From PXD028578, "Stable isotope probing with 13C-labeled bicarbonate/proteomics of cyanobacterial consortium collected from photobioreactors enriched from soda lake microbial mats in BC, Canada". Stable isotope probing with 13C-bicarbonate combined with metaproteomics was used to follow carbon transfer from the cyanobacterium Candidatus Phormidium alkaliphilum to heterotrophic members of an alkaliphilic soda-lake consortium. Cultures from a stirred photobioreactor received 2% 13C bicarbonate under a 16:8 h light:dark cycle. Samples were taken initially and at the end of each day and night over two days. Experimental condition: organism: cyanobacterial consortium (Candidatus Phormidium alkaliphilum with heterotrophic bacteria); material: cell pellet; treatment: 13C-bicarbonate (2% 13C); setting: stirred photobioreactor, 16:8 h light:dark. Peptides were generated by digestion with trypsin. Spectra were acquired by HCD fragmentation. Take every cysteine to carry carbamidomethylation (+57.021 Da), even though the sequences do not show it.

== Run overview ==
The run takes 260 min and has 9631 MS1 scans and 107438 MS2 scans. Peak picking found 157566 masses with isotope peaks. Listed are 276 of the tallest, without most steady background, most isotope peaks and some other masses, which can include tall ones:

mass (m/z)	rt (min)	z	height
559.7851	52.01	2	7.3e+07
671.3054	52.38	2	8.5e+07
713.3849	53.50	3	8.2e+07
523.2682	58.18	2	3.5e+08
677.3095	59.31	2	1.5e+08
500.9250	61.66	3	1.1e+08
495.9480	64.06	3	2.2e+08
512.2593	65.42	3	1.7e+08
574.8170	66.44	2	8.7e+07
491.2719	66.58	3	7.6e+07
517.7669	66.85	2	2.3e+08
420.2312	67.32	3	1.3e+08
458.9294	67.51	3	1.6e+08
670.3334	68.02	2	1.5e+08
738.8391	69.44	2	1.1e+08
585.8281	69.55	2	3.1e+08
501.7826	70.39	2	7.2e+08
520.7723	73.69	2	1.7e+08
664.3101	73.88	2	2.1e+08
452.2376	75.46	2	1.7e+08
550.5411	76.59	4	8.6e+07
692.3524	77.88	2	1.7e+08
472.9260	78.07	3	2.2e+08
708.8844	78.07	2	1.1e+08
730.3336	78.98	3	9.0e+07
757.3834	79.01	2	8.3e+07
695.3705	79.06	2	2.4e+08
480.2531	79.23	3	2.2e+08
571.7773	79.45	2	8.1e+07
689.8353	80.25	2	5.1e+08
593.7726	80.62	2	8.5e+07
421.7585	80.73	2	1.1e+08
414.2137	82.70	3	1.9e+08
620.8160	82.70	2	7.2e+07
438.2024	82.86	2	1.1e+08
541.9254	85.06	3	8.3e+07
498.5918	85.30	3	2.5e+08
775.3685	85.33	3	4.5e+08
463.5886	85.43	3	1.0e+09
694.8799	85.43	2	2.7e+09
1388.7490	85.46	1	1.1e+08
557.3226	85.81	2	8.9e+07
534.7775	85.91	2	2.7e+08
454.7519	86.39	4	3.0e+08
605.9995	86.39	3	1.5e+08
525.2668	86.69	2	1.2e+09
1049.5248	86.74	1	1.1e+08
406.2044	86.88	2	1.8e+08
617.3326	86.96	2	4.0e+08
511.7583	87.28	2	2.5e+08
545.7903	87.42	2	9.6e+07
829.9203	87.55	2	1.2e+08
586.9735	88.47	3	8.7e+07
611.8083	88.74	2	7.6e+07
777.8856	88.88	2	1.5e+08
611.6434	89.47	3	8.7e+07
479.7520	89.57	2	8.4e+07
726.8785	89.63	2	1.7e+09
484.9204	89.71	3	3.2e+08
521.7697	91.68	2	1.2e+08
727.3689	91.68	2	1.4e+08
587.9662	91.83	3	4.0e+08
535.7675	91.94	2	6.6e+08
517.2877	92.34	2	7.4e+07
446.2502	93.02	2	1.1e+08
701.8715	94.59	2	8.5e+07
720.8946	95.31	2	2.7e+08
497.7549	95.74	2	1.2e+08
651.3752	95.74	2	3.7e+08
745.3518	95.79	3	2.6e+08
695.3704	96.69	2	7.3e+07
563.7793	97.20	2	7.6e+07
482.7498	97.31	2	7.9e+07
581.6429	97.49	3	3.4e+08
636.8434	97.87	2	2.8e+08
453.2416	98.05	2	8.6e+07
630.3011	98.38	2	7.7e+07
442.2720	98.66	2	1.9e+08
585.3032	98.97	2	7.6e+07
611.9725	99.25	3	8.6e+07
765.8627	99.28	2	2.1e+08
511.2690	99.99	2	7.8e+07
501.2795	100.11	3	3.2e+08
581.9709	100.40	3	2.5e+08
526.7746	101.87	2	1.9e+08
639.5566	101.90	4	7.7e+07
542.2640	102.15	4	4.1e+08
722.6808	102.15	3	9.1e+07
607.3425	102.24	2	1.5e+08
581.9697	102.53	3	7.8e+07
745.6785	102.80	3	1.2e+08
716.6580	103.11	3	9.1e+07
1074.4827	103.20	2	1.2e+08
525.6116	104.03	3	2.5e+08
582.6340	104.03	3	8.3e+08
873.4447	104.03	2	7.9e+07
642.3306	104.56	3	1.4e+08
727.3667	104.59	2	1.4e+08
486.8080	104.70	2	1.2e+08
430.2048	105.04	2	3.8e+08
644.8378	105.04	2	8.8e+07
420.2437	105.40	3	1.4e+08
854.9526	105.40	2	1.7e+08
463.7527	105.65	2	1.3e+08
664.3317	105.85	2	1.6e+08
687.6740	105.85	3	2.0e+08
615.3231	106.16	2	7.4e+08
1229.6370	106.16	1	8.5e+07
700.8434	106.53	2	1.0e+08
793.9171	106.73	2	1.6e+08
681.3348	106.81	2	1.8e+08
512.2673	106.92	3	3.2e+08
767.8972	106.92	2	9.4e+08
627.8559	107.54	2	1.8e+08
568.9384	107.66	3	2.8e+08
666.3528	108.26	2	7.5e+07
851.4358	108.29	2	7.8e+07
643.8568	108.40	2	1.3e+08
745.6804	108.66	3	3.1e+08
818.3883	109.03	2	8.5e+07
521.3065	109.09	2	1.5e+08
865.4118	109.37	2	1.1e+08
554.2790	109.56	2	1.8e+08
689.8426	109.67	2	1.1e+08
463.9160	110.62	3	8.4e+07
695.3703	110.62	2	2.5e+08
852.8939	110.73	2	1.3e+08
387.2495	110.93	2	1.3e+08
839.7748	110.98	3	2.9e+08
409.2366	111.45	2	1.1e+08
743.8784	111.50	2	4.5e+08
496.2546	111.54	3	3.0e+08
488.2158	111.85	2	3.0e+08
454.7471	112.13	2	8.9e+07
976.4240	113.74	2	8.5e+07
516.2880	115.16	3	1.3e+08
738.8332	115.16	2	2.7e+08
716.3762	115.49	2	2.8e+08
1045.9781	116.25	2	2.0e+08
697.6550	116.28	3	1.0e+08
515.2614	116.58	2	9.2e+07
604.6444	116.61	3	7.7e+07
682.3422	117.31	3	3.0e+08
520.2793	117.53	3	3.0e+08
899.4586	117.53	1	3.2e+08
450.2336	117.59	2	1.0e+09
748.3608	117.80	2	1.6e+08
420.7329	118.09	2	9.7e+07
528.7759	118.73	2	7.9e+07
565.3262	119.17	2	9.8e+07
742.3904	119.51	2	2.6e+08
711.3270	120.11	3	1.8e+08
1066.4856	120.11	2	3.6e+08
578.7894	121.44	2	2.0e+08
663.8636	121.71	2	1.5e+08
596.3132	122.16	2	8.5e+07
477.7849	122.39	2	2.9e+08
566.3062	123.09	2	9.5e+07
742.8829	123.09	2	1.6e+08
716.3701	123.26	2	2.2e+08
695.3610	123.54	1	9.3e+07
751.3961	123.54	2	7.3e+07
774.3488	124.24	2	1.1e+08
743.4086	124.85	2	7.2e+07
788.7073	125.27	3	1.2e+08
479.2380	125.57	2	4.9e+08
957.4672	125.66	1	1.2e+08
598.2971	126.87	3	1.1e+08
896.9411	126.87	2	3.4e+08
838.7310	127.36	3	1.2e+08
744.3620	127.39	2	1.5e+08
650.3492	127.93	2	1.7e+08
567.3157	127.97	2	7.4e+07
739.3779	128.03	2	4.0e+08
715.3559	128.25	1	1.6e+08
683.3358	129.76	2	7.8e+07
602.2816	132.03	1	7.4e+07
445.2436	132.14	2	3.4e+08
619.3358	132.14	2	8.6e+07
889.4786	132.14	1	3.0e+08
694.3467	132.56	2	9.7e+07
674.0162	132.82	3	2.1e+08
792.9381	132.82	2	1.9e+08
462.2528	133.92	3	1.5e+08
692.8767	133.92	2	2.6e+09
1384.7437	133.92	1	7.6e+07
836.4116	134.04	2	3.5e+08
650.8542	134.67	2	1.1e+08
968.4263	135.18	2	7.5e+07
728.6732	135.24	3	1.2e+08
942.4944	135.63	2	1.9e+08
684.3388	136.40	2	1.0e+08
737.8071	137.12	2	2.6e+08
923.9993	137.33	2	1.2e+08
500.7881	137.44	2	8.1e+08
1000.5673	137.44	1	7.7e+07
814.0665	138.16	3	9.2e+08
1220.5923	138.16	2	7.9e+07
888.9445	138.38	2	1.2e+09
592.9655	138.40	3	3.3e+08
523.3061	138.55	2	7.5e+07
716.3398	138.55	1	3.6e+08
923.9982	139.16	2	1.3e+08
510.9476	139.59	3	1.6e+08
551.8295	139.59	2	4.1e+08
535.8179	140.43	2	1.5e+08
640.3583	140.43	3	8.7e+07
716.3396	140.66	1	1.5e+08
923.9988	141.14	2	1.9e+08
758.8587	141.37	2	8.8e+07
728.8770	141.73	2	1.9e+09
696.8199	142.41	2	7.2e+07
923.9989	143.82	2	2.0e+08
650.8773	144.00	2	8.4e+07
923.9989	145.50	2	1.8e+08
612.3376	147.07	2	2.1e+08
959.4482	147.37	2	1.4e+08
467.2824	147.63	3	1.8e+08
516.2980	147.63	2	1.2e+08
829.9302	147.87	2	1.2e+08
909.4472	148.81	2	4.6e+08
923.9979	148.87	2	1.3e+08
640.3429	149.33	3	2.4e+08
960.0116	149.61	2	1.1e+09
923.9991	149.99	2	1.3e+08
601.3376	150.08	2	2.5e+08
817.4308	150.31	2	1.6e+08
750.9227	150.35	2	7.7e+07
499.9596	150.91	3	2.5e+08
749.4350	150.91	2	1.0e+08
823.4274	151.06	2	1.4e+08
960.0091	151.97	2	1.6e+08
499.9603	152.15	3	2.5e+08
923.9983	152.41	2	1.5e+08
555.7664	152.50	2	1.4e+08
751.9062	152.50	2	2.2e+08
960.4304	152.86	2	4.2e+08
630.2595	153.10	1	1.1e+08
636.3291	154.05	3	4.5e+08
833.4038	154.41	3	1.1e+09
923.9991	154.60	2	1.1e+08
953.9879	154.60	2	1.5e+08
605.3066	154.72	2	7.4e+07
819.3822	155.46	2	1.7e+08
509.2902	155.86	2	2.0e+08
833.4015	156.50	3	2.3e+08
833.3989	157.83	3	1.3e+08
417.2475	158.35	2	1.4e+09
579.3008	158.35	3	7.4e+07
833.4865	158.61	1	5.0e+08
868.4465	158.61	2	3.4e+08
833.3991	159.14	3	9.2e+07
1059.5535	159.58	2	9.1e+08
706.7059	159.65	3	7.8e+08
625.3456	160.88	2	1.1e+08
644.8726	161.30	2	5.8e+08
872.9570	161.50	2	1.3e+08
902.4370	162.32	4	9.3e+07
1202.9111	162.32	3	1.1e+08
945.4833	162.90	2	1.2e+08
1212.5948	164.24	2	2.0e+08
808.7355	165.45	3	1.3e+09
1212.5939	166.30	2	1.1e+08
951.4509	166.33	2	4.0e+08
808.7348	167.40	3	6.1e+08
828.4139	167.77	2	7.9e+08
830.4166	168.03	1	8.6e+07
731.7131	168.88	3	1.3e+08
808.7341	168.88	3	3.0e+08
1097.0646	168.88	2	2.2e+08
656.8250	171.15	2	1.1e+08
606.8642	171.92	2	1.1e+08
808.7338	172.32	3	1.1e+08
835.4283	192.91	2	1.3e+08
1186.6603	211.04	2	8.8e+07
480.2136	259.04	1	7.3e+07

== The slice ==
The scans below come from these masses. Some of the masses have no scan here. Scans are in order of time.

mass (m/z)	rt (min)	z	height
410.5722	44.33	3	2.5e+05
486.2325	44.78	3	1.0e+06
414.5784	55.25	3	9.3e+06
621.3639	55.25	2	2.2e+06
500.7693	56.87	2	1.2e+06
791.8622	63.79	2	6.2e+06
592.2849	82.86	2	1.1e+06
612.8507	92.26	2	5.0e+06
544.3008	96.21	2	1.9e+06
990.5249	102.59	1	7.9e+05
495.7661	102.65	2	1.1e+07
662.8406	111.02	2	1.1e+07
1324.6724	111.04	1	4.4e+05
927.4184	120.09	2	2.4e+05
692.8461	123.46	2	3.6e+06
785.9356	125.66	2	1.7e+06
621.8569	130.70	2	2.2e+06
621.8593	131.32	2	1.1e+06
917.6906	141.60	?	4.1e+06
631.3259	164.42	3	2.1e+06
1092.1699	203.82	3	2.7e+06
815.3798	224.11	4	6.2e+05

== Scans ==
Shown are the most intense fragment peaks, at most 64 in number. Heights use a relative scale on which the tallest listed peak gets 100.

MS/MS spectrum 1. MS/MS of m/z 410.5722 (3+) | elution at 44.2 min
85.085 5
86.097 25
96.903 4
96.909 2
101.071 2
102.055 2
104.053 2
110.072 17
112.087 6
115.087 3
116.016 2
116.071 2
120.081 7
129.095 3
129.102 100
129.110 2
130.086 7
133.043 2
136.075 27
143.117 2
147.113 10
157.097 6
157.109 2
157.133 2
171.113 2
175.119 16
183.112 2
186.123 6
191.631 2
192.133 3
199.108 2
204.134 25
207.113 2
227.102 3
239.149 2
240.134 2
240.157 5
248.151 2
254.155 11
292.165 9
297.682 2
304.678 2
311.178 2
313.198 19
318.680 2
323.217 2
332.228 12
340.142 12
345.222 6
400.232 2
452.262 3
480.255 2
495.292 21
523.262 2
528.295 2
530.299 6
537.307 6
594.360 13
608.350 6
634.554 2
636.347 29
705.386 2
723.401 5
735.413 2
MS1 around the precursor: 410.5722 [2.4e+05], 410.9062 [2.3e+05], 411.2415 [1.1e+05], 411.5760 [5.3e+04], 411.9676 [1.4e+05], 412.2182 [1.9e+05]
What each peak is: 102.055 = E immonium, 112.087 = R-NH3 immonium, 129.102 = a2+, 130.086 = y1-NH3+, 136.075 = Y immonium, 147.113 = y1+, 157.097 = b2+, 186.123 = y2-H2O+, 199.108 = internal-PE-CO, 204.134 = y2+, 227.102 = internal-PE, 248.151 = y4++, 254.155 = b5++, 292.165 = internal-YK, 297.682 = y5++, 313.198 = b3+, 318.680 = b6++, 332.228 = y3+, 480.255 = internal-RPPE, 495.292 = y4+, 528.295 = y9-H2O++, 537.307 = y9++, 594.360 = y5+, 608.350 = a6+, 636.347 = b6+, 705.386 = y6-H2O+, 723.401 = y6+, 735.413 = b7+
Likeliest peptide: GVRPPEVYKGK (confidence 99%)

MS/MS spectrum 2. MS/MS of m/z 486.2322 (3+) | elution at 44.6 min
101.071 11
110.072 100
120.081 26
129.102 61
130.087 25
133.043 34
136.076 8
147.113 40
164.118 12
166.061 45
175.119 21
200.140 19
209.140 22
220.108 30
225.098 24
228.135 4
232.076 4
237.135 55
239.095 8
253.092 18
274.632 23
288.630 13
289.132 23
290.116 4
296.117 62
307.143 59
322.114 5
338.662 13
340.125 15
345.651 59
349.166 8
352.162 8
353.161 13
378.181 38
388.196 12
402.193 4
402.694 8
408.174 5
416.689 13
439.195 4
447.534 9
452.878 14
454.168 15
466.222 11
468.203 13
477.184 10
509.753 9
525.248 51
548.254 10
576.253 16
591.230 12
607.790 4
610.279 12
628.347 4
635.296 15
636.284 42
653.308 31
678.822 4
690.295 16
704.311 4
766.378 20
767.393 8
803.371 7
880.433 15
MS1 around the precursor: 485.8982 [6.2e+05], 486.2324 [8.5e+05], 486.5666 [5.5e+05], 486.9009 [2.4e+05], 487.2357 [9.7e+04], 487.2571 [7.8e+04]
What each peak is: 101.071 = Q immonium, 110.072 = H immonium, 120.081 = F immonium, 129.102 = y1-H2O+, 130.087 = y1-NH3+, 133.043 = C(cam) immonium, 147.113 = y1+, 200.140 = internal-NI-CO, 209.140 = a2+, 225.098 = internal-SH, 228.135 = internal-NI, 232.076 = internal-AC, 237.135 = b2+, 253.092 = internal-HD, 288.630 = b5++, 289.132 = y2-H2O+, 290.116 = y2-NH3+, 307.143 = y2+, 322.114 = internal-HDS-H2O, 340.125 = internal-HDS, 345.651 = b6++, 352.162 = b3+, 378.181 = y3+, 402.193 = b7++, 402.694 = b7++ isotope, 439.195 = b4+, 452.878 = y11+++, 454.168 = internal-DSHN, 466.222 = b8++, 477.184 = internal-HDSH, 525.248 = y4+, 548.254 = a5+, 576.253 = b5+, 610.279 = y10++, 636.284 = y5-NH3+, 653.308 = y5+, 690.295 = b6+, 803.371 = b7+, 880.433 = y7+
Likeliest peptide: VHDSHNIQFACK at M+1 (confidence 99%)

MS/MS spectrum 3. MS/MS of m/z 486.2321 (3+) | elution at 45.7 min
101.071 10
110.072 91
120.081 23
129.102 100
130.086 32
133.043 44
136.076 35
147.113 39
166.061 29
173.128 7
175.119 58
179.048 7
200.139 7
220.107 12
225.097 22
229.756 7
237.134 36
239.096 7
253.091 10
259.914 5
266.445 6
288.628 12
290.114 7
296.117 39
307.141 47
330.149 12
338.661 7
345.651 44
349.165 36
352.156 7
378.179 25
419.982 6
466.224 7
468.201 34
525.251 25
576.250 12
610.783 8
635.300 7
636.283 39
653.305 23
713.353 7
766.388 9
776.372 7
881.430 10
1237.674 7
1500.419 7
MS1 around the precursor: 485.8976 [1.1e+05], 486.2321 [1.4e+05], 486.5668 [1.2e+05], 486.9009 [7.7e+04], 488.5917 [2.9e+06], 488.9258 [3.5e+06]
What each peak is: 101.071 = Q immonium, 110.072 = H immonium, 120.081 = F immonium, 129.102 = y1-H2O+, 130.086 = y1-NH3+, 133.043 = C(cam) immonium, 147.113 = y1+, 225.097 = internal-SH, 237.134 = b2+, 253.091 = internal-HD, 288.628 = b5++, 290.114 = y2-NH3+, 307.141 = y2+, 345.651 = b6++, 352.156 = b3+, 378.179 = y3+, 466.224 = b8++, 525.251 = y4+, 576.250 = b5+, 636.283 = y5-NH3+, 653.305 = y5+, 766.388 = y6+
Likeliest peptide: VHDSHNIQFACK at M+1 (confidence 99%)

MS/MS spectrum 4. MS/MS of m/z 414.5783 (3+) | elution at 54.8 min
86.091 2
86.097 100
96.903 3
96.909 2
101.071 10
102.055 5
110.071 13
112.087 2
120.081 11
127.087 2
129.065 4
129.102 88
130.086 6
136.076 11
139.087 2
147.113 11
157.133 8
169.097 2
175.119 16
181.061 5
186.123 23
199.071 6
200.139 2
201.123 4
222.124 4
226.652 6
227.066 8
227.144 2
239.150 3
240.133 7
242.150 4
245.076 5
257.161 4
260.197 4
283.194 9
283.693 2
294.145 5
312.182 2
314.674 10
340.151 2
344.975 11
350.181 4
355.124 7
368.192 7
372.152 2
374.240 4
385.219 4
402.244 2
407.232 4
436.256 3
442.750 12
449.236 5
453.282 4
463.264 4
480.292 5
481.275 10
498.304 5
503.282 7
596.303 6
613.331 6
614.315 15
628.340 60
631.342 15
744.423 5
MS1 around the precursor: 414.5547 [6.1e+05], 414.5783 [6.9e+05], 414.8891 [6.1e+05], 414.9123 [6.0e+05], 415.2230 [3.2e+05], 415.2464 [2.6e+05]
What each peak is: 86.097 = L/I immonium, 101.071 = a1+, 102.055 = E immonium, 120.081 = b2-H2O++, 129.102 = y1-H2O+, 130.086 = y1-NH3+, 147.113 = y1+, 239.150 = b2-H2O+, 240.133 = b2-NH3+, 257.161 = b2+, 260.197 = y2+, 368.192 = b3-NH3+, 372.152 = internal-QEN, 374.240 = y3+, 385.219 = b3+, 480.292 = b4-H2O+, 481.275 = b4-NH3+, 498.304 = b4+, 503.282 = y4+, 613.331 = y5-H2O+, 614.315 = y5-NH3+, 631.342 = y5+, 744.423 = y6+
Likeliest peptide: QKQILQENLK (confidence 99%)

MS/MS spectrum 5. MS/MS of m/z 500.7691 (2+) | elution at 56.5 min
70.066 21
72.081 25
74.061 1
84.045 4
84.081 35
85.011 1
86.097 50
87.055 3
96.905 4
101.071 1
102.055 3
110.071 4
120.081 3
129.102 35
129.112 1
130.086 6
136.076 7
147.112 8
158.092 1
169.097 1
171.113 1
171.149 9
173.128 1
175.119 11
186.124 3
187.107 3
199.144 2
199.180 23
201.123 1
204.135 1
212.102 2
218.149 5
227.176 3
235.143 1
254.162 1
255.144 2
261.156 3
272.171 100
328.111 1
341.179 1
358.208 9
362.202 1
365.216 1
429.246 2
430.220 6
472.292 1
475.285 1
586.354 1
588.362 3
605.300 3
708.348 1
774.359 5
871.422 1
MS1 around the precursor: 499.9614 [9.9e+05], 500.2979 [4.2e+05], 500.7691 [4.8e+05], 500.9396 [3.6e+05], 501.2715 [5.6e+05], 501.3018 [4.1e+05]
What each peak is: 70.066 = P immonium, 74.061 = T immonium, 84.045 = E-H2O immonium, 84.081 = K-NH3 immonium, 86.097 = L/I immonium, 87.055 = N immonium, 102.055 = E immonium, 129.102 = y1-H2O+, 130.086 = y1-NH3+, 147.112 = y1+, 199.180 = a2+, 227.176 = b2+, 261.156 = y2+, 341.179 = y3-NH3+, 358.208 = y3+, 429.246 = y4+, 774.359 = y7+
Likeliest peptide: LIDTEAPNK (confidence 99%)

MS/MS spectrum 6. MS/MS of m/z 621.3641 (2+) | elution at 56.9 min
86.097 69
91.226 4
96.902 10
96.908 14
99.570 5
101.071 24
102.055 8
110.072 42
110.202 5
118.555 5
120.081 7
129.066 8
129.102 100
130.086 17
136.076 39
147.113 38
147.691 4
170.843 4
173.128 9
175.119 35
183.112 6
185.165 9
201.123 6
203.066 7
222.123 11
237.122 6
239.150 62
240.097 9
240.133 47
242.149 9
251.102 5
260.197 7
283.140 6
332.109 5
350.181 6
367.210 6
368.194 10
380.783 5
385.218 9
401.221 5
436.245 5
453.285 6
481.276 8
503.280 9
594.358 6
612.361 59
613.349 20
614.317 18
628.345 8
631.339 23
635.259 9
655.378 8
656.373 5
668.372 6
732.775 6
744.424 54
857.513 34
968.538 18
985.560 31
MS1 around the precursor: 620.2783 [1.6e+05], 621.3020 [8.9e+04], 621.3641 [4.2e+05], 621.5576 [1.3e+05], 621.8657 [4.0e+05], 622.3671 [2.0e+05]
The same neutral mass as scan 4, at another charge, but 2 min later. The peaks in common include that scan's b3+, y1+, y2+, y4+, y5+ and y6+.
What each peak is: 86.097 = L/I immonium, 101.071 = a1+, 102.055 = E immonium, 129.102 = y1-H2O+, 130.086 = y1-NH3+, 147.113 = y1+, 239.150 = b2-H2O+, 240.133 = b2-NH3+, 242.149 = internal-QI, 260.197 = y2+, 367.210 = b3-H2O+, 368.194 = b3-NH3+, 385.218 = b3+, 481.276 = b4-NH3+, 503.280 = y4+, 594.358 = b5-NH3+, 612.361 = prec-H2O++, 614.317 = y5-NH3+, 631.339 = y5+, 744.424 = y6+, 857.513 = y7+, 968.538 = y8-NH3+, 985.560 = y8+
Likeliest peptide: QKQILQENLK (confidence 99%)

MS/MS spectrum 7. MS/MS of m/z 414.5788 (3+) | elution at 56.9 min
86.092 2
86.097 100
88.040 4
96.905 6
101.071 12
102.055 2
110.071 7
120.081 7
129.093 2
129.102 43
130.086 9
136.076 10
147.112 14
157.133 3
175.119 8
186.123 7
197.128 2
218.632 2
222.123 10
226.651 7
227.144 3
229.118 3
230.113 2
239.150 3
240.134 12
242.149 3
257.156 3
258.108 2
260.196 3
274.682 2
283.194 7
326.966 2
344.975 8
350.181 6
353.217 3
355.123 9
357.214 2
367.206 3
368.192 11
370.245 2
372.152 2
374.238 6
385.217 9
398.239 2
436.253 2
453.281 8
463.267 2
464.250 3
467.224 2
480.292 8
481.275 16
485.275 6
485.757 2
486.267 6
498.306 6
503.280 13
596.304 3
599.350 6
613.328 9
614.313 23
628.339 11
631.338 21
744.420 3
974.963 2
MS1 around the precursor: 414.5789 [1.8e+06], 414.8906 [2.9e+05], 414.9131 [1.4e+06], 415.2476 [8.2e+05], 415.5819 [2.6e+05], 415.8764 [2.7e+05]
The same neutral mass as scan 6, at another charge and at about the same time. Recurring here: that scan's b3+, y1+, y2+, y4+, y5+ and y6+.
What each peak is: 86.097 = L/I immonium, 101.071 = a1+, 102.055 = E immonium, 120.081 = b2-H2O++, 129.102 = y1-H2O+, 130.086 = y1-NH3+, 147.112 = y1+, 230.113 = internal-QE-CO, 239.150 = b2-H2O+, 240.134 = b2-NH3+, 242.149 = internal-QI, 257.156 = b2+, 258.108 = internal-QE, 260.196 = y2+, 357.214 = y3-NH3+, 367.206 = b3-H2O+, 368.192 = b3-NH3+, 370.245 = internal-KQI, 372.152 = internal-QEN, 374.238 = y3+, 385.217 = b3+, 480.292 = b4-H2O+, 481.275 = b4-NH3+, 485.275 = y4-H2O+, 498.306 = b4+, 503.280 = y4+, 613.328 = y5-H2O+, 614.313 = y5-NH3+, 631.338 = y5+, 744.420 = y6+
Likeliest peptide: QKQILQENLK (confidence 99%)

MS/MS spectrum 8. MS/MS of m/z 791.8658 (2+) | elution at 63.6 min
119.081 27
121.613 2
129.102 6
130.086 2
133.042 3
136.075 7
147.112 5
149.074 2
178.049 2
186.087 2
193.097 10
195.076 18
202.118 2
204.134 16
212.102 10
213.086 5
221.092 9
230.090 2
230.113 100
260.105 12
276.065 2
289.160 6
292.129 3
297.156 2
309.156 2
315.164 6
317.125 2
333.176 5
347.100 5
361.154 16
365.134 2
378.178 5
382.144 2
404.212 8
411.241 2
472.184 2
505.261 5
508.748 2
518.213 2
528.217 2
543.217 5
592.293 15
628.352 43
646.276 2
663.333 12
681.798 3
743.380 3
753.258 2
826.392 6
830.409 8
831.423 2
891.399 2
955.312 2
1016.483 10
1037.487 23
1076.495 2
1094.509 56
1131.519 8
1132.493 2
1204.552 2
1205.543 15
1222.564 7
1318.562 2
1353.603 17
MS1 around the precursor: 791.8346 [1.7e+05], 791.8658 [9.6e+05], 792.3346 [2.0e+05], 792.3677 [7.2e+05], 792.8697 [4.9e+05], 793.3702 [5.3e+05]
What each peak is: 129.102 = y1-H2O+, 130.086 = y1-NH3+, 136.075 = Y immonium, 147.112 = y1+, 186.087 = internal-QG, 202.118 = a2+, 204.134 = y2+, 212.102 = b2-H2O+, 213.086 = b2-NH3+, 230.113 = b2+, 260.105 = internal-QM, 315.164 = y3-H2O+, 317.125 = internal-MQG, 333.176 = y3+, 361.154 = b3+, 404.212 = y4+, 472.184 = b4-NH3+, 505.261 = y5+, 528.217 = b5-H2O+, 592.293 = y6+, 663.333 = y7+, 826.392 = y8+, 1037.487 = y10+, 1076.495 = y11-H2O+, 1094.509 = y11+, 1204.552 = y12-H2O+, 1205.543 = y12-NH3+, 1222.564 = y12+, 1353.603 = y13+
Likeliest peptide: TQMQGPNYASTAEGK (confidence 99%)

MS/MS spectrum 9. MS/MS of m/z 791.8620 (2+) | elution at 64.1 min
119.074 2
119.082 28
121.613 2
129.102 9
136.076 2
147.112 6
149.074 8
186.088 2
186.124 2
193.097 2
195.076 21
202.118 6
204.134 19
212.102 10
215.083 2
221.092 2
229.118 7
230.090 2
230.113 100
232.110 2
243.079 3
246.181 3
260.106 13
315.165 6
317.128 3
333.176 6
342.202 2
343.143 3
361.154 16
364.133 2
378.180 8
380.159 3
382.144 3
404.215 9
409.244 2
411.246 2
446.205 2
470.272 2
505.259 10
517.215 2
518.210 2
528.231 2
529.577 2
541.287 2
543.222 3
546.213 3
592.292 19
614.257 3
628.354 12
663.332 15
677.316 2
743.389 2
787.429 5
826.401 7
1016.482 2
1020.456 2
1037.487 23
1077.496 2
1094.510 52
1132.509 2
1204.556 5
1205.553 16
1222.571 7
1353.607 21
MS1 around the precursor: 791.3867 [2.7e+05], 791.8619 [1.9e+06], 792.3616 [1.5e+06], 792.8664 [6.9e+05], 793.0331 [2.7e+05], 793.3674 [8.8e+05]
Same precursor as scan 8. Shared peaks include that scan's y5+, y6+, y7+, y8+, y10+, y11+, y12+ and y13+.
What each peak is: 129.102 = y1-H2O+, 136.076 = Y immonium, 147.112 = y1+, 186.088 = internal-QG, 186.124 = y2-H2O+, 202.118 = a2+, 204.134 = y2+, 212.102 = b2-H2O+, 230.113 = b2+, 232.110 = internal-QM-CO, 260.106 = internal-QM, 315.165 = y3-H2O+, 317.128 = internal-MQG, 333.176 = y3+, 343.143 = b3-H2O+, 361.154 = b3+, 404.215 = y4+, 446.205 = internal-PNYA, 505.259 = y5+, 528.231 = b5-H2O+, 592.292 = y6+, 663.332 = y7+, 677.316 = y13++, 826.401 = y8+, 1020.456 = y10-NH3+, 1037.487 = y10+, 1077.496 = y11-NH3+, 1094.510 = y11+, 1204.556 = y12-H2O+, 1205.553 = y12-NH3+, 1222.571 = y12+, 1353.607 = y13+
Likeliest peptide: TQMQGPNYASTAEGK (confidence 99%)

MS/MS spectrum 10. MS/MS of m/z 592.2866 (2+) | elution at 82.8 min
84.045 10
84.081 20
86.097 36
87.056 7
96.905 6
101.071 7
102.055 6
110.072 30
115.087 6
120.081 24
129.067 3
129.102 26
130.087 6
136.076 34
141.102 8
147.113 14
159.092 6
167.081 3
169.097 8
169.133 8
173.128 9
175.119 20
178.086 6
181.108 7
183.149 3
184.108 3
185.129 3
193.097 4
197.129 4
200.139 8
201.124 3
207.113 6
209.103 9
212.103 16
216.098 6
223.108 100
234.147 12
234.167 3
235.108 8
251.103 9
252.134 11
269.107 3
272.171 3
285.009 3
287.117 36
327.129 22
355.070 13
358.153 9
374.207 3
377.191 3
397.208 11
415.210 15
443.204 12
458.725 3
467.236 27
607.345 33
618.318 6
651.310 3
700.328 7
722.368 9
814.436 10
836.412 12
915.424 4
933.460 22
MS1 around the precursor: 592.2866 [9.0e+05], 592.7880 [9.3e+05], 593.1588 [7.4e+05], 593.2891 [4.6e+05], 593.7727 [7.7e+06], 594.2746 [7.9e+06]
What each peak is: 84.081 = K-NH3 immonium, 86.097 = L/I immonium, 87.056 = N immonium, 129.102 = y1-H2O+, 130.087 = y1-NH3+, 136.076 = Y immonium, 147.113 = y1+, 184.108 = internal-PN-CO, 212.103 = internal-PN, 223.108 = a2+, 234.147 = y2+, 251.103 = b2+, 327.129 = internal-PND, 374.207 = internal-PLY, 397.208 = y3+, 458.725 = y8-NH3++, 467.236 = y8++, 607.345 = y5+, 700.328 = internal-PNDPLY, 722.368 = y6+, 836.412 = y7+, 933.460 = y8+
Likeliest peptide: SYPNDPLYSK (confidence 99%)

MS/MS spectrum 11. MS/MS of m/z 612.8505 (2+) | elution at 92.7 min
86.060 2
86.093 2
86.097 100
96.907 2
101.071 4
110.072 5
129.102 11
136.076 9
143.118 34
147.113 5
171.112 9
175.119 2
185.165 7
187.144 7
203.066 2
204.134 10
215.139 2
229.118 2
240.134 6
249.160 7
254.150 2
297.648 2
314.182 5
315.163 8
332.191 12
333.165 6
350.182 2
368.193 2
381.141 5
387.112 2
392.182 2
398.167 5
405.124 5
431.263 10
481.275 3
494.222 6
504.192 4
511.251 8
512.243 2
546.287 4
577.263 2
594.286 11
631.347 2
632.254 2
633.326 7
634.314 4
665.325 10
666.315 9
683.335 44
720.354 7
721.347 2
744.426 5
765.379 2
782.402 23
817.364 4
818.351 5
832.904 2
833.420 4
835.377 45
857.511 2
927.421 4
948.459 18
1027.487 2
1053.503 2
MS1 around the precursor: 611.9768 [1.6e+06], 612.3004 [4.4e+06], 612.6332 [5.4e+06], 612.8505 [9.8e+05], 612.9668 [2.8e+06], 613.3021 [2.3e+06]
Against scan 4, the neutral mass is about 17.03 Da lighter. Shared peaks include scan 4's y1+ and y6+. Moved by the same mass: scan 4's b2+ to 240.134, b3+ to 368.193, b4+ to 481.275.
What each peak is: 86.097 = L/I immonium, 101.071 = Q immonium, 129.102 = y1-H2O+, 147.113 = y1+, 240.134 = b2+, 350.182 = b3-H2O+, 368.193 = b3+, 481.275 = b4+, 744.426 = y6+, 857.511 = y7+
Likeliest peptide: [Gln->pyro-Glu]-QKQILQENLK (confidence 99%)

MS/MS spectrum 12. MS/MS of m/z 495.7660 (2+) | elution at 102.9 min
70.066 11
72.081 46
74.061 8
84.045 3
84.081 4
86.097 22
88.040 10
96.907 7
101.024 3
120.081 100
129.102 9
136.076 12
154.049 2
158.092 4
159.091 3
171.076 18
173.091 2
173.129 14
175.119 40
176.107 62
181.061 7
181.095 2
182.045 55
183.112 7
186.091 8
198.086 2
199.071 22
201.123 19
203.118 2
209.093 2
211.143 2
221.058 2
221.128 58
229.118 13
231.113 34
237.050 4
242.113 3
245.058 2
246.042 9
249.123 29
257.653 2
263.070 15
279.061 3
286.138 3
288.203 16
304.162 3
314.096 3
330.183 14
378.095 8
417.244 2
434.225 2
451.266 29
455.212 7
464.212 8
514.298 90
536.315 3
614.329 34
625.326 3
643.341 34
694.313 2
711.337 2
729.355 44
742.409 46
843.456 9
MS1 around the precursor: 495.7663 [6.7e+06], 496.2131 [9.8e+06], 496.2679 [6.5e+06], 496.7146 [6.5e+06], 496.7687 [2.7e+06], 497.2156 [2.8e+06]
What each peak is: 70.066 = P immonium, 72.081 = V immonium, 74.061 = T immonium, 84.045 = E-H2O immonium, 86.097 = L/I immonium, 120.081 = F immonium, 158.092 = y1-NH3+, 173.129 = internal-TV-CO, 175.119 = y1+, 183.112 = internal-TV-H2O, 201.123 = internal-TV, 211.143 = internal-PL, 221.128 = a2+, 229.118 = internal-VE, 231.113 = b2-H2O+, 249.123 = b2+, 257.653 = y4++, 304.162 = y2+, 330.183 = b3-H2O+, 417.244 = y3+, 514.298 = y4+, 625.326 = y5-H2O+, 643.341 = y5+, 742.409 = y6+, 843.456 = y7+
Likeliest peptide: FTVEPLER (confidence 99%)
Likely co-fragmented peptide: DM[Oxidation]DYYLR, 2+, precursor 496.21. Ions: 263.070 = b2+, 288.203 = y2+, 378.095 = b3+, 451.266 = y3+, 614.329 = y4+, 729.355 = y5+

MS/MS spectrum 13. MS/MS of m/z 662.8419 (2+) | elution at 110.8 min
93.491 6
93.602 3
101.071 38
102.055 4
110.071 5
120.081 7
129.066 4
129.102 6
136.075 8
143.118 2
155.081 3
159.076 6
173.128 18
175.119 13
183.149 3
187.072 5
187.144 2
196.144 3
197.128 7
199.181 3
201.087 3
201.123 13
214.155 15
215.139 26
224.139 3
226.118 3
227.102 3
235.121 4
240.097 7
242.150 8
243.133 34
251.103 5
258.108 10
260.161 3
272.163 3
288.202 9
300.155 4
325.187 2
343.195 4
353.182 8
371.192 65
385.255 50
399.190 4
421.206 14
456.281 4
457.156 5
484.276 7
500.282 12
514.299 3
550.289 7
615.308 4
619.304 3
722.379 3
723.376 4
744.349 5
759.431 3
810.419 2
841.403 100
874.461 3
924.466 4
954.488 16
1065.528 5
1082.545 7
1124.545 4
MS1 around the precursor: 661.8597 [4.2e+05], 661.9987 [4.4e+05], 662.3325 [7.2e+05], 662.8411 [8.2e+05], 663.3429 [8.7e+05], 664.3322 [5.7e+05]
What each peak is: 101.071 = Q immonium, 102.055 = E immonium, 175.119 = y1+, 214.155 = internal-QL-CO, 215.139 = a2+, 227.102 = internal-PE, 240.097 = internal-EQ-H2O, 242.150 = internal-QL, 243.133 = b2+, 258.108 = internal-EQ, 288.202 = y2+, 343.195 = a3+, 353.182 = b3-H2O+, 371.192 = b3+, 385.255 = y3+, 421.206 = y7++, 456.281 = a4+, 457.156 = internal-PEDD, 484.276 = b4+, 500.282 = y4+, 615.308 = y5+, 744.349 = y6+, 841.403 = y7+, 954.488 = y8+, 1065.528 = y9-NH3+, 1082.545 = y9+
Likeliest peptide: IEQLPEDDPLR (confidence 99%)

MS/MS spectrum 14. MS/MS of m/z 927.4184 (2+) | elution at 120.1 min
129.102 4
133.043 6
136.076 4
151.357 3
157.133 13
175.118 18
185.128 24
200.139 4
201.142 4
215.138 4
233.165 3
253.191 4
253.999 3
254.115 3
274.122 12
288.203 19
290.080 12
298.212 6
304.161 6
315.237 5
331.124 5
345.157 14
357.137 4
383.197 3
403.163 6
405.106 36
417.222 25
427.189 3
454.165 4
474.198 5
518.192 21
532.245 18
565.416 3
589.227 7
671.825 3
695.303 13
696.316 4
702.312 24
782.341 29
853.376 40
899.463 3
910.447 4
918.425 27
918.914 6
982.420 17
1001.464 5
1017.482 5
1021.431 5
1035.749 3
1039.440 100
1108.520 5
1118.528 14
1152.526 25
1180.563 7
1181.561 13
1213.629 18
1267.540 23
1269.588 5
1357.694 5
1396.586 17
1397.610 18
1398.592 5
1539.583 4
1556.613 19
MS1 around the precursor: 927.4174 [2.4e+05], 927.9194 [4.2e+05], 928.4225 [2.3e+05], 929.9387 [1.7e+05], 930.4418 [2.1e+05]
What each peak is: 133.043 = C(cam) immonium, 136.076 = Y immonium, 157.133 = a2+, 175.118 = y1+, 185.128 = b2+, 274.122 = internal-IC, 290.080 = internal-CE, 298.212 = b3+, 345.157 = internal-AIC, 403.163 = internal-ICE, 405.106 = internal-CED, 417.222 = y3+, 474.198 = internal-AICE, 518.192 = internal-ICED, 532.245 = y4+, 695.303 = y5+, 702.312 = b6+, 782.341 = y6+, 853.376 = y7+, 982.420 = y8+, 1001.464 = b9+, 1021.431 = y9-H2O+, 1039.440 = y9+, 1152.526 = y10+, 1267.540 = y11+, 1396.586 = y12+, 1539.583 = y13-NH3+, 1556.613 = y13+
Likeliest peptide: LAICEDIGEASYDNQR (confidence 99%)

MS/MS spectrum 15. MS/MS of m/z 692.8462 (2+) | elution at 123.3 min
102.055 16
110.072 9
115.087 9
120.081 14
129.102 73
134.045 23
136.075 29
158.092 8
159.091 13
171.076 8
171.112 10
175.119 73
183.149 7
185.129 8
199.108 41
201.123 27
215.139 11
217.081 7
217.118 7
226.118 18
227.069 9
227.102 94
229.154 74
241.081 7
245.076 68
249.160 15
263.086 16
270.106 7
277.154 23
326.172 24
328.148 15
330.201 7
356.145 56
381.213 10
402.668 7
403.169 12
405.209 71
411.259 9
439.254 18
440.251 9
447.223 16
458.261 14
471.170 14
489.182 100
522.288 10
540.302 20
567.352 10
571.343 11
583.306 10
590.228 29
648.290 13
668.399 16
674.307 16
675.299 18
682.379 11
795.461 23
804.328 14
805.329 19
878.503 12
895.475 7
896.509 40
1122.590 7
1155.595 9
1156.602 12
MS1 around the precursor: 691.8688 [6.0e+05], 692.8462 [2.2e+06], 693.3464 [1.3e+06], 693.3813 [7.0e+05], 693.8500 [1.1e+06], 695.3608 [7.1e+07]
What each peak is: 102.055 = E immonium, 134.045 = y1+, 201.123 = a2+, 245.076 = y2-H2O+, 263.086 = y2+, 326.172 = internal-PEV, 328.148 = internal-TPE, 356.145 = internal-PEE, 411.259 = internal-VITP, 439.254 = internal-PEVI, 471.170 = y4-H2O+, 489.182 = y4+, 540.302 = internal-PEVIT, 583.306 = b5+, 590.228 = y5+, 682.379 = b6+, 795.461 = b7+, 878.503 = b8-H2O+, 896.509 = b8+, 1122.590 = b10+
Likeliest peptide: DLKPEVITPEEN[Deamidated] (confidence 99%)

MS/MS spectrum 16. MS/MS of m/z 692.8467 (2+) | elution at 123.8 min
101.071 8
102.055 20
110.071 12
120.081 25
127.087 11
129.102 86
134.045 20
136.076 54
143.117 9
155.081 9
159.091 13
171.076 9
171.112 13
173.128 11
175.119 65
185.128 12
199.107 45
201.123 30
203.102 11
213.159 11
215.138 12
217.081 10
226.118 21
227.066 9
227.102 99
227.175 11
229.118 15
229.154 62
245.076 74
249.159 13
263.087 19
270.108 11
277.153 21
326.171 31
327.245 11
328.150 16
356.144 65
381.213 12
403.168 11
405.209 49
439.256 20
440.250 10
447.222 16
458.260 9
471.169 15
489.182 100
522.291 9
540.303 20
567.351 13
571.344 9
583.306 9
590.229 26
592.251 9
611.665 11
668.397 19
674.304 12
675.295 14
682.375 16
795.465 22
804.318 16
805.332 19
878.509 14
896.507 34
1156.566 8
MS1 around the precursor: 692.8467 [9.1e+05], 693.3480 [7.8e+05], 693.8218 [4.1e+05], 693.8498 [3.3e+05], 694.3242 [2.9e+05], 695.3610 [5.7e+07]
The same precursor as scan 15. The peaks in common include that scan's b5+, b6+, b7+, b8+, y1+, y2+, y4+ and y5+.
What each peak is: 102.055 = E immonium, 134.045 = y1+, 201.123 = a2+, 229.118 = b2+, 245.076 = y2-H2O+, 263.087 = y2+, 326.171 = internal-PEV, 328.150 = internal-TPE, 356.144 = internal-PEE, 439.256 = internal-PEVI, 471.169 = y4-H2O+, 489.182 = y4+, 540.303 = internal-PEVIT, 583.306 = b5+, 590.229 = y5+, 682.375 = b6+, 795.465 = b7+, 896.507 = b8+, 1156.566 = y10+
Likeliest peptide: DLKPEVITPEEN[Deamidated] (confidence 99%)

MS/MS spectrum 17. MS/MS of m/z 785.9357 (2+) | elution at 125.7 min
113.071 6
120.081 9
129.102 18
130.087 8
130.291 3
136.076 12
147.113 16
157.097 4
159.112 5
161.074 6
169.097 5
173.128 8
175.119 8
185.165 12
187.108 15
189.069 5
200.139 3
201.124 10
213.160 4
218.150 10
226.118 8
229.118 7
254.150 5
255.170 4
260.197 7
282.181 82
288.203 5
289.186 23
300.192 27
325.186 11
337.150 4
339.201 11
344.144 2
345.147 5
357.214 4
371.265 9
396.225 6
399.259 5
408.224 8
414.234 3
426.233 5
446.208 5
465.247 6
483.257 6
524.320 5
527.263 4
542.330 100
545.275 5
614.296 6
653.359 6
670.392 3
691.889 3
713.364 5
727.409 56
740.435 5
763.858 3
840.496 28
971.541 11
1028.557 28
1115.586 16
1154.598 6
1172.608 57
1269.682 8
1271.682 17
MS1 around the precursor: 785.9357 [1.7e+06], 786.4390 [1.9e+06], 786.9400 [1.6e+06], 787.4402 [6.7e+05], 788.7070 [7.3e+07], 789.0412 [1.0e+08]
What each peak is: 129.102 = y1-H2O+, 130.087 = y1-NH3+, 147.113 = y1+, 157.097 = internal-VG, 159.112 = a2+, 161.074 = internal-GM-CO, 169.097 = b2-H2O+, 185.165 = internal-IV-CO, 187.108 = b2+, 189.069 = internal-GM, 200.139 = y2-H2O+, 201.124 = y2-NH3+, 213.160 = internal-IV, 218.150 = y2+, 226.118 = internal-QP, 254.150 = internal-PGV, 282.181 = b3-H2O+, 289.186 = y3+, 300.192 = b3+, 325.186 = internal-PGVA, 357.214 = internal-SIVG, 371.265 = a4+, 396.225 = internal-IGQP, 399.259 = b4+, 542.330 = y6+, 653.359 = y7-NH3+, 670.392 = y7+, 713.364 = b8-H2O+, 727.409 = y8+, 840.496 = y9+, 971.541 = y10+, 1028.557 = y11+, 1115.586 = y12+, 1154.598 = y13-H2O+, 1172.608 = y13+, 1271.682 = y14+
Likeliest peptide: VSIVGSGMIGQPGVAAK (confidence 99%)

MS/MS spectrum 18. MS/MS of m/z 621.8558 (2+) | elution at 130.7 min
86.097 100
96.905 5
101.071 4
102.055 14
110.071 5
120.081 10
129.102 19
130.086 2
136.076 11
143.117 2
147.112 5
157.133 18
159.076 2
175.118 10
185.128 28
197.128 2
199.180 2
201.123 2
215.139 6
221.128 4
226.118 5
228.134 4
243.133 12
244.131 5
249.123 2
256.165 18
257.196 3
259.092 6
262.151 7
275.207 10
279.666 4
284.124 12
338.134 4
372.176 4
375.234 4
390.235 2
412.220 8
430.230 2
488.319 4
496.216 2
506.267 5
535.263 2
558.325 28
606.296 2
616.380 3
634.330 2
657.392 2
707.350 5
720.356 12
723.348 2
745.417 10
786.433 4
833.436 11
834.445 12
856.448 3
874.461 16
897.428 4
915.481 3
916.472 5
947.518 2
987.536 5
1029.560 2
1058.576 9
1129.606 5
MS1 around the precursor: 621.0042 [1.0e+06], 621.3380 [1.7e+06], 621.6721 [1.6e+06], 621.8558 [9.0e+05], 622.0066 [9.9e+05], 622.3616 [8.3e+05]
What each peak is: 86.097 = L/I immonium, 101.071 = Q immonium, 102.055 = E immonium, 157.133 = a2+, 175.118 = y1+, 185.128 = b2+, 201.123 = internal-LS, 215.139 = internal-LE-CO, 243.133 = internal-LE, 256.165 = b3+, 259.092 = internal-EE, 262.151 = y2+, 372.176 = internal-LEE, 375.234 = y3+, 488.319 = y4+, 616.380 = y5+, 745.417 = y6+, 856.448 = y7-H2O+, 874.461 = y7+, 987.536 = y8+, 1058.576 = y9+, 1129.606 = y10+
Likeliest peptide: IAALEEQLLSR (confidence 99%)

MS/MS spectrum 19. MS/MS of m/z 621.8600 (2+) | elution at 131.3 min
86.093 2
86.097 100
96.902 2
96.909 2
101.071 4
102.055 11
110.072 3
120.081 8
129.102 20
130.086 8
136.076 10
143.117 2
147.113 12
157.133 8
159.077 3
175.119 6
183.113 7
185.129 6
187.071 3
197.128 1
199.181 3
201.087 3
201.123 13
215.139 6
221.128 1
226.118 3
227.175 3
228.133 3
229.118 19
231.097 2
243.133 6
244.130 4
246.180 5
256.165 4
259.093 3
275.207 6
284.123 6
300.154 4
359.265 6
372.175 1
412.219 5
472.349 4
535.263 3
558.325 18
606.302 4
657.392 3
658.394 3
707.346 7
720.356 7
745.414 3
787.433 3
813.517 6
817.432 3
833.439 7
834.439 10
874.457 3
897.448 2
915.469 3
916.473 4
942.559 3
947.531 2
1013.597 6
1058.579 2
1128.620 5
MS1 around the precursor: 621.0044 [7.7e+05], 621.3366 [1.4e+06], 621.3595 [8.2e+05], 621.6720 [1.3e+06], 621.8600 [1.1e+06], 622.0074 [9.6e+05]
The same precursor as scan 18. Recurring here: that scan's b2+, b3+, y1+, y6+, y7+ and y9+.
What each peak is: 86.097 = L/I immonium, 101.071 = Q immonium, 102.055 = E immonium, 157.133 = a2+, 175.119 = y1+, 185.129 = b2+, 256.165 = b3+, 372.175 = internal-LEE, 745.414 = y6+, 874.457 = y7+, 1058.579 = y9+
Likeliest peptide: IAALEEQLLSR (confidence 90%)

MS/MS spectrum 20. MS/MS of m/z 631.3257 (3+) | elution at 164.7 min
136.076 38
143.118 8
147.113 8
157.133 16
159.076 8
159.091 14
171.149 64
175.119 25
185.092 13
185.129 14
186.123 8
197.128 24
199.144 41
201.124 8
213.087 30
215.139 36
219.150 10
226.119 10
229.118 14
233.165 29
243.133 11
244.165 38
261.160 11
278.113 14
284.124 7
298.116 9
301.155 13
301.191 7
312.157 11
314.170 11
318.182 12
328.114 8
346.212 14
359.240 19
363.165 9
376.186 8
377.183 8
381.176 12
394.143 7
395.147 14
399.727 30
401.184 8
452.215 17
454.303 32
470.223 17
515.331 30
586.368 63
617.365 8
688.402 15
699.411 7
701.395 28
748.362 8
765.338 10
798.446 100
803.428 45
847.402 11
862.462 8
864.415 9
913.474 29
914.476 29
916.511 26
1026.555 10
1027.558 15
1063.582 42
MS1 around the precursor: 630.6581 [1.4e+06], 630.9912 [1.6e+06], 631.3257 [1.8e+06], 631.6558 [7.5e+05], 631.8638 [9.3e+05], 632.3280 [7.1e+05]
What each peak is: none made
Likeliest peptide: unassigned

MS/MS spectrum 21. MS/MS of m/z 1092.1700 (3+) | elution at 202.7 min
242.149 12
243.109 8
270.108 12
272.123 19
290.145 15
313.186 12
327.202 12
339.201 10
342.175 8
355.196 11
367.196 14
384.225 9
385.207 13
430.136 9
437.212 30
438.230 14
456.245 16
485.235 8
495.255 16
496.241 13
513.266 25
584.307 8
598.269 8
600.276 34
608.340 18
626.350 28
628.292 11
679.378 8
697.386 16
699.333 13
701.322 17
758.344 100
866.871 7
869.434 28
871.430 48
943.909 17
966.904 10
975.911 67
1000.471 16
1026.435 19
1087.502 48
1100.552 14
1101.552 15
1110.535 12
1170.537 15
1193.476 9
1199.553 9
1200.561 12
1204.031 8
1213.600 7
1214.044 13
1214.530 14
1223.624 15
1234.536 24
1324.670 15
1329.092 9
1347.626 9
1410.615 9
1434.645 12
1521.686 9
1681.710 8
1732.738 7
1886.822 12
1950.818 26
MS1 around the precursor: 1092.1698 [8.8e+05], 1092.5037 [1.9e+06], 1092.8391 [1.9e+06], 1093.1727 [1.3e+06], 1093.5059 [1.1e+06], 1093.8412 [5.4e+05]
What each peak is: 242.149 = internal-LQ, 270.108 = internal-GDP, 272.123 = b3+, 290.145 = y2+, 313.186 = internal-ALQ, 355.196 = internal-PSGI, 367.196 = b4-H2O+, 384.225 = internal-AALQ, 385.207 = b4+, 430.136 = internal-PGDC, 437.212 = y3+, 456.245 = internal-PSGIT, 495.255 = b5-H2O+, 496.241 = b5-NH3+, 513.266 = b5+, 600.276 = y4+, 608.340 = b6-H2O+, 626.350 = b6+, 679.378 = b7-H2O+, 697.386 = b7+, 701.322 = y5+, 758.344 = y6+, 869.434 = b9+, 871.430 = y7+, 943.909 = y17-CH4SO++, 966.904 = y17-H2O++, 975.911 = y17++, 1000.471 = y8+, 1026.435 = y18++, 1087.502 = y9+, 1110.535 = b12+, 1170.537 = y10-CH4SO+, 1223.624 = b13+, 1234.536 = y10+, 1324.670 = b14+, 1347.626 = y11+, 1434.645 = y12+, 1521.686 = y13+, 1681.710 = y14+, 1732.738 = y15-CH4SO+, 1886.822 = y17-CH4SO+, 1950.818 = y17+
Likeliest peptide: EAALQIAGDPSGITPGDCSSLM[Oxidation]SEIGTYFDR (confidence 99%)

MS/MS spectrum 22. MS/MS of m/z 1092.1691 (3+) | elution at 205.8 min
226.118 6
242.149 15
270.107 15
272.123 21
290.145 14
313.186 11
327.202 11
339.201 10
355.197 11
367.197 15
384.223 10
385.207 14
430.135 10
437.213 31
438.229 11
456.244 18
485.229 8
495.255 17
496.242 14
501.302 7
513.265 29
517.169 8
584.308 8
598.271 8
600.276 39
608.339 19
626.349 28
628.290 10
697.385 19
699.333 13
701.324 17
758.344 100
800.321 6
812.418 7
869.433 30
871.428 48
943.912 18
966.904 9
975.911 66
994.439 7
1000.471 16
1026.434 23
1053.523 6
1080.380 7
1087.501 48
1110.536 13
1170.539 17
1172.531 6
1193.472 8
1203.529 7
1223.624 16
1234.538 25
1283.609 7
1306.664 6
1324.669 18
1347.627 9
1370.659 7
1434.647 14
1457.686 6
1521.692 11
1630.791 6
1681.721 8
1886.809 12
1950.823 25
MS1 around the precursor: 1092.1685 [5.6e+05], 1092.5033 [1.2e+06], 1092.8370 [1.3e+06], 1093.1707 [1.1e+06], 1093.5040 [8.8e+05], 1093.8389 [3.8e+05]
The same precursor as scan 21, but 3 min later. Shared peaks include that scan's y10+, y11+, y12+, y13+, y14+, y17+, y17++ and y18++.
What each peak is: 242.149 = internal-LQ, 270.107 = internal-GDP, 272.123 = b3+, 290.145 = y2+, 313.186 = internal-ALQ, 355.197 = internal-PSGI, 367.197 = b4-H2O+, 384.223 = internal-AALQ, 385.207 = b4+, 430.135 = internal-PGDC, 437.213 = y3+, 456.244 = internal-PSGIT, 495.255 = b5-H2O+, 496.242 = b5-NH3+, 513.265 = b5+, 517.169 = internal-PGDCS, 600.276 = y4+, 608.339 = b6-H2O+, 626.349 = b6+, 697.385 = b7+, 701.324 = y5+, 758.344 = y6+, 869.433 = b9+, 871.428 = y7+, 943.912 = y17-CH4SO++, 966.904 = y17-H2O++, 975.911 = y17++, 994.439 = y18-CH4SO++, 1000.471 = y8+, 1026.434 = y18++, 1053.523 = b11+, 1087.501 = y9+, 1110.536 = b12+, 1170.539 = y10-CH4SO+, 1203.529 = y22++, 1223.624 = b13+, 1234.538 = y10+, 1306.664 = b14-H2O+, 1324.669 = b14+, 1347.627 = y11+, 1370.659 = y12-CH4SO+, 1434.647 = y12+, 1457.686 = y13-CH4SO+, 1521.692 = y13+, 1681.721 = y14+, 1886.809 = y17-CH4SO+, 1950.823 = y17+
Likeliest peptide: EAALQIAGDPSGITPGDCSSLM[Oxidation]SEIGTYFDR (confidence 99%)

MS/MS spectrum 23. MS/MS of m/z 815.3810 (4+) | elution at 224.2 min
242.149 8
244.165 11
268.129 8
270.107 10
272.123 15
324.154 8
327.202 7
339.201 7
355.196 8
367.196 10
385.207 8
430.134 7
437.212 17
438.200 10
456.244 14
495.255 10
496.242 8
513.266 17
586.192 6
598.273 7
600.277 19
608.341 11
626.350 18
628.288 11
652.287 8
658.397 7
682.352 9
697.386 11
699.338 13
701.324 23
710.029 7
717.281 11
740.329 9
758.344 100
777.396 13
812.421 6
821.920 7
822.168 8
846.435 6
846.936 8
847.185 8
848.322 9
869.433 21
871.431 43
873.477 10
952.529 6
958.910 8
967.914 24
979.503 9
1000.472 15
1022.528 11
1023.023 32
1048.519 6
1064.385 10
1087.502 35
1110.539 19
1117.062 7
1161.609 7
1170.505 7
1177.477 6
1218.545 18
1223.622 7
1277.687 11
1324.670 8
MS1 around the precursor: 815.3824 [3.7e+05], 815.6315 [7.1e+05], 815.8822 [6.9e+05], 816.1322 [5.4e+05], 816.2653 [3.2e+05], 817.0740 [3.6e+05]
Compared with scan 22, the neutral mass is about 15.99 Da lighter. Shared peaks include scan 22's b14+, y3+, y4+, y5+, y6+, y7+, y8+ and y9+. Shifted by that mass, divided by the ion's charge: that scan's y10+ to 1218.545, y17++ to 967.914.
What each peak is: 242.149 = internal-LQ, 270.107 = internal-GDP, 272.123 = b3+, 355.196 = internal-PSGI, 367.196 = b4-H2O+, 385.207 = b4+, 437.212 = y3+, 456.244 = internal-PSGIT, 495.255 = b5-H2O+, 496.242 = b5-NH3+, 513.266 = b5+, 600.277 = y4+, 608.341 = b6-H2O+, 626.350 = b6+, 697.386 = b7+, 701.324 = y5+, 740.329 = y6-H2O+, 758.344 = y6+, 869.433 = b9+, 871.431 = y7+, 958.910 = y17-H2O++, 967.914 = y17++, 1000.472 = y8+, 1087.502 = y9+, 1110.539 = b12+, 1218.545 = y10+, 1223.622 = b13+, 1324.670 = b14+
Likeliest peptide: EAALQIAGDPSGITPGDCSSLMSEIGTYFDR (confidence 99%)

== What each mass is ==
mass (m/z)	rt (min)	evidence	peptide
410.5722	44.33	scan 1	GVRPPEVYKGK
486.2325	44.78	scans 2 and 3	VHDSHNIQFACK at M+1
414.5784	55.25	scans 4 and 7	QKQILQENLK
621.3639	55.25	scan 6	QKQILQENLK
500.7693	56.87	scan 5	LIDTEAPNK
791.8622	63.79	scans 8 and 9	TQMQGPNYASTAEGK
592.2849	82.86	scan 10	SYPNDPLYSK
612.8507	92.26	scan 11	[Gln->pyro-Glu]-QKQILQENLK
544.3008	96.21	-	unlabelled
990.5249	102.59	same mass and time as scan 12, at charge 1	FTVEPLER
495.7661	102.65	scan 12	FTVEPLER
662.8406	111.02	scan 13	IEQLPEDDPLR
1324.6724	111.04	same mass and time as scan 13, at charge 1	IEQLPEDDPLR
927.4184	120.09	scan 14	LAICEDIGEASYDNQR
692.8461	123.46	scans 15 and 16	DLKPEVITPEEN[Deamidated]
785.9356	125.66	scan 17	VSIVGSGMIGQPGVAAK
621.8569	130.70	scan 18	IAALEEQLLSR
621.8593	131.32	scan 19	IAALEEQLLSR
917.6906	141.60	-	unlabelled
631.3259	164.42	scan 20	unlabelled
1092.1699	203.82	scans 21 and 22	EAALQIAGDPSGITPGDCSSLM[Oxidation]SEIGTYFDR
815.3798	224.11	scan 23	EAALQIAGDPSGITPGDCSSLMSEIGTYFDR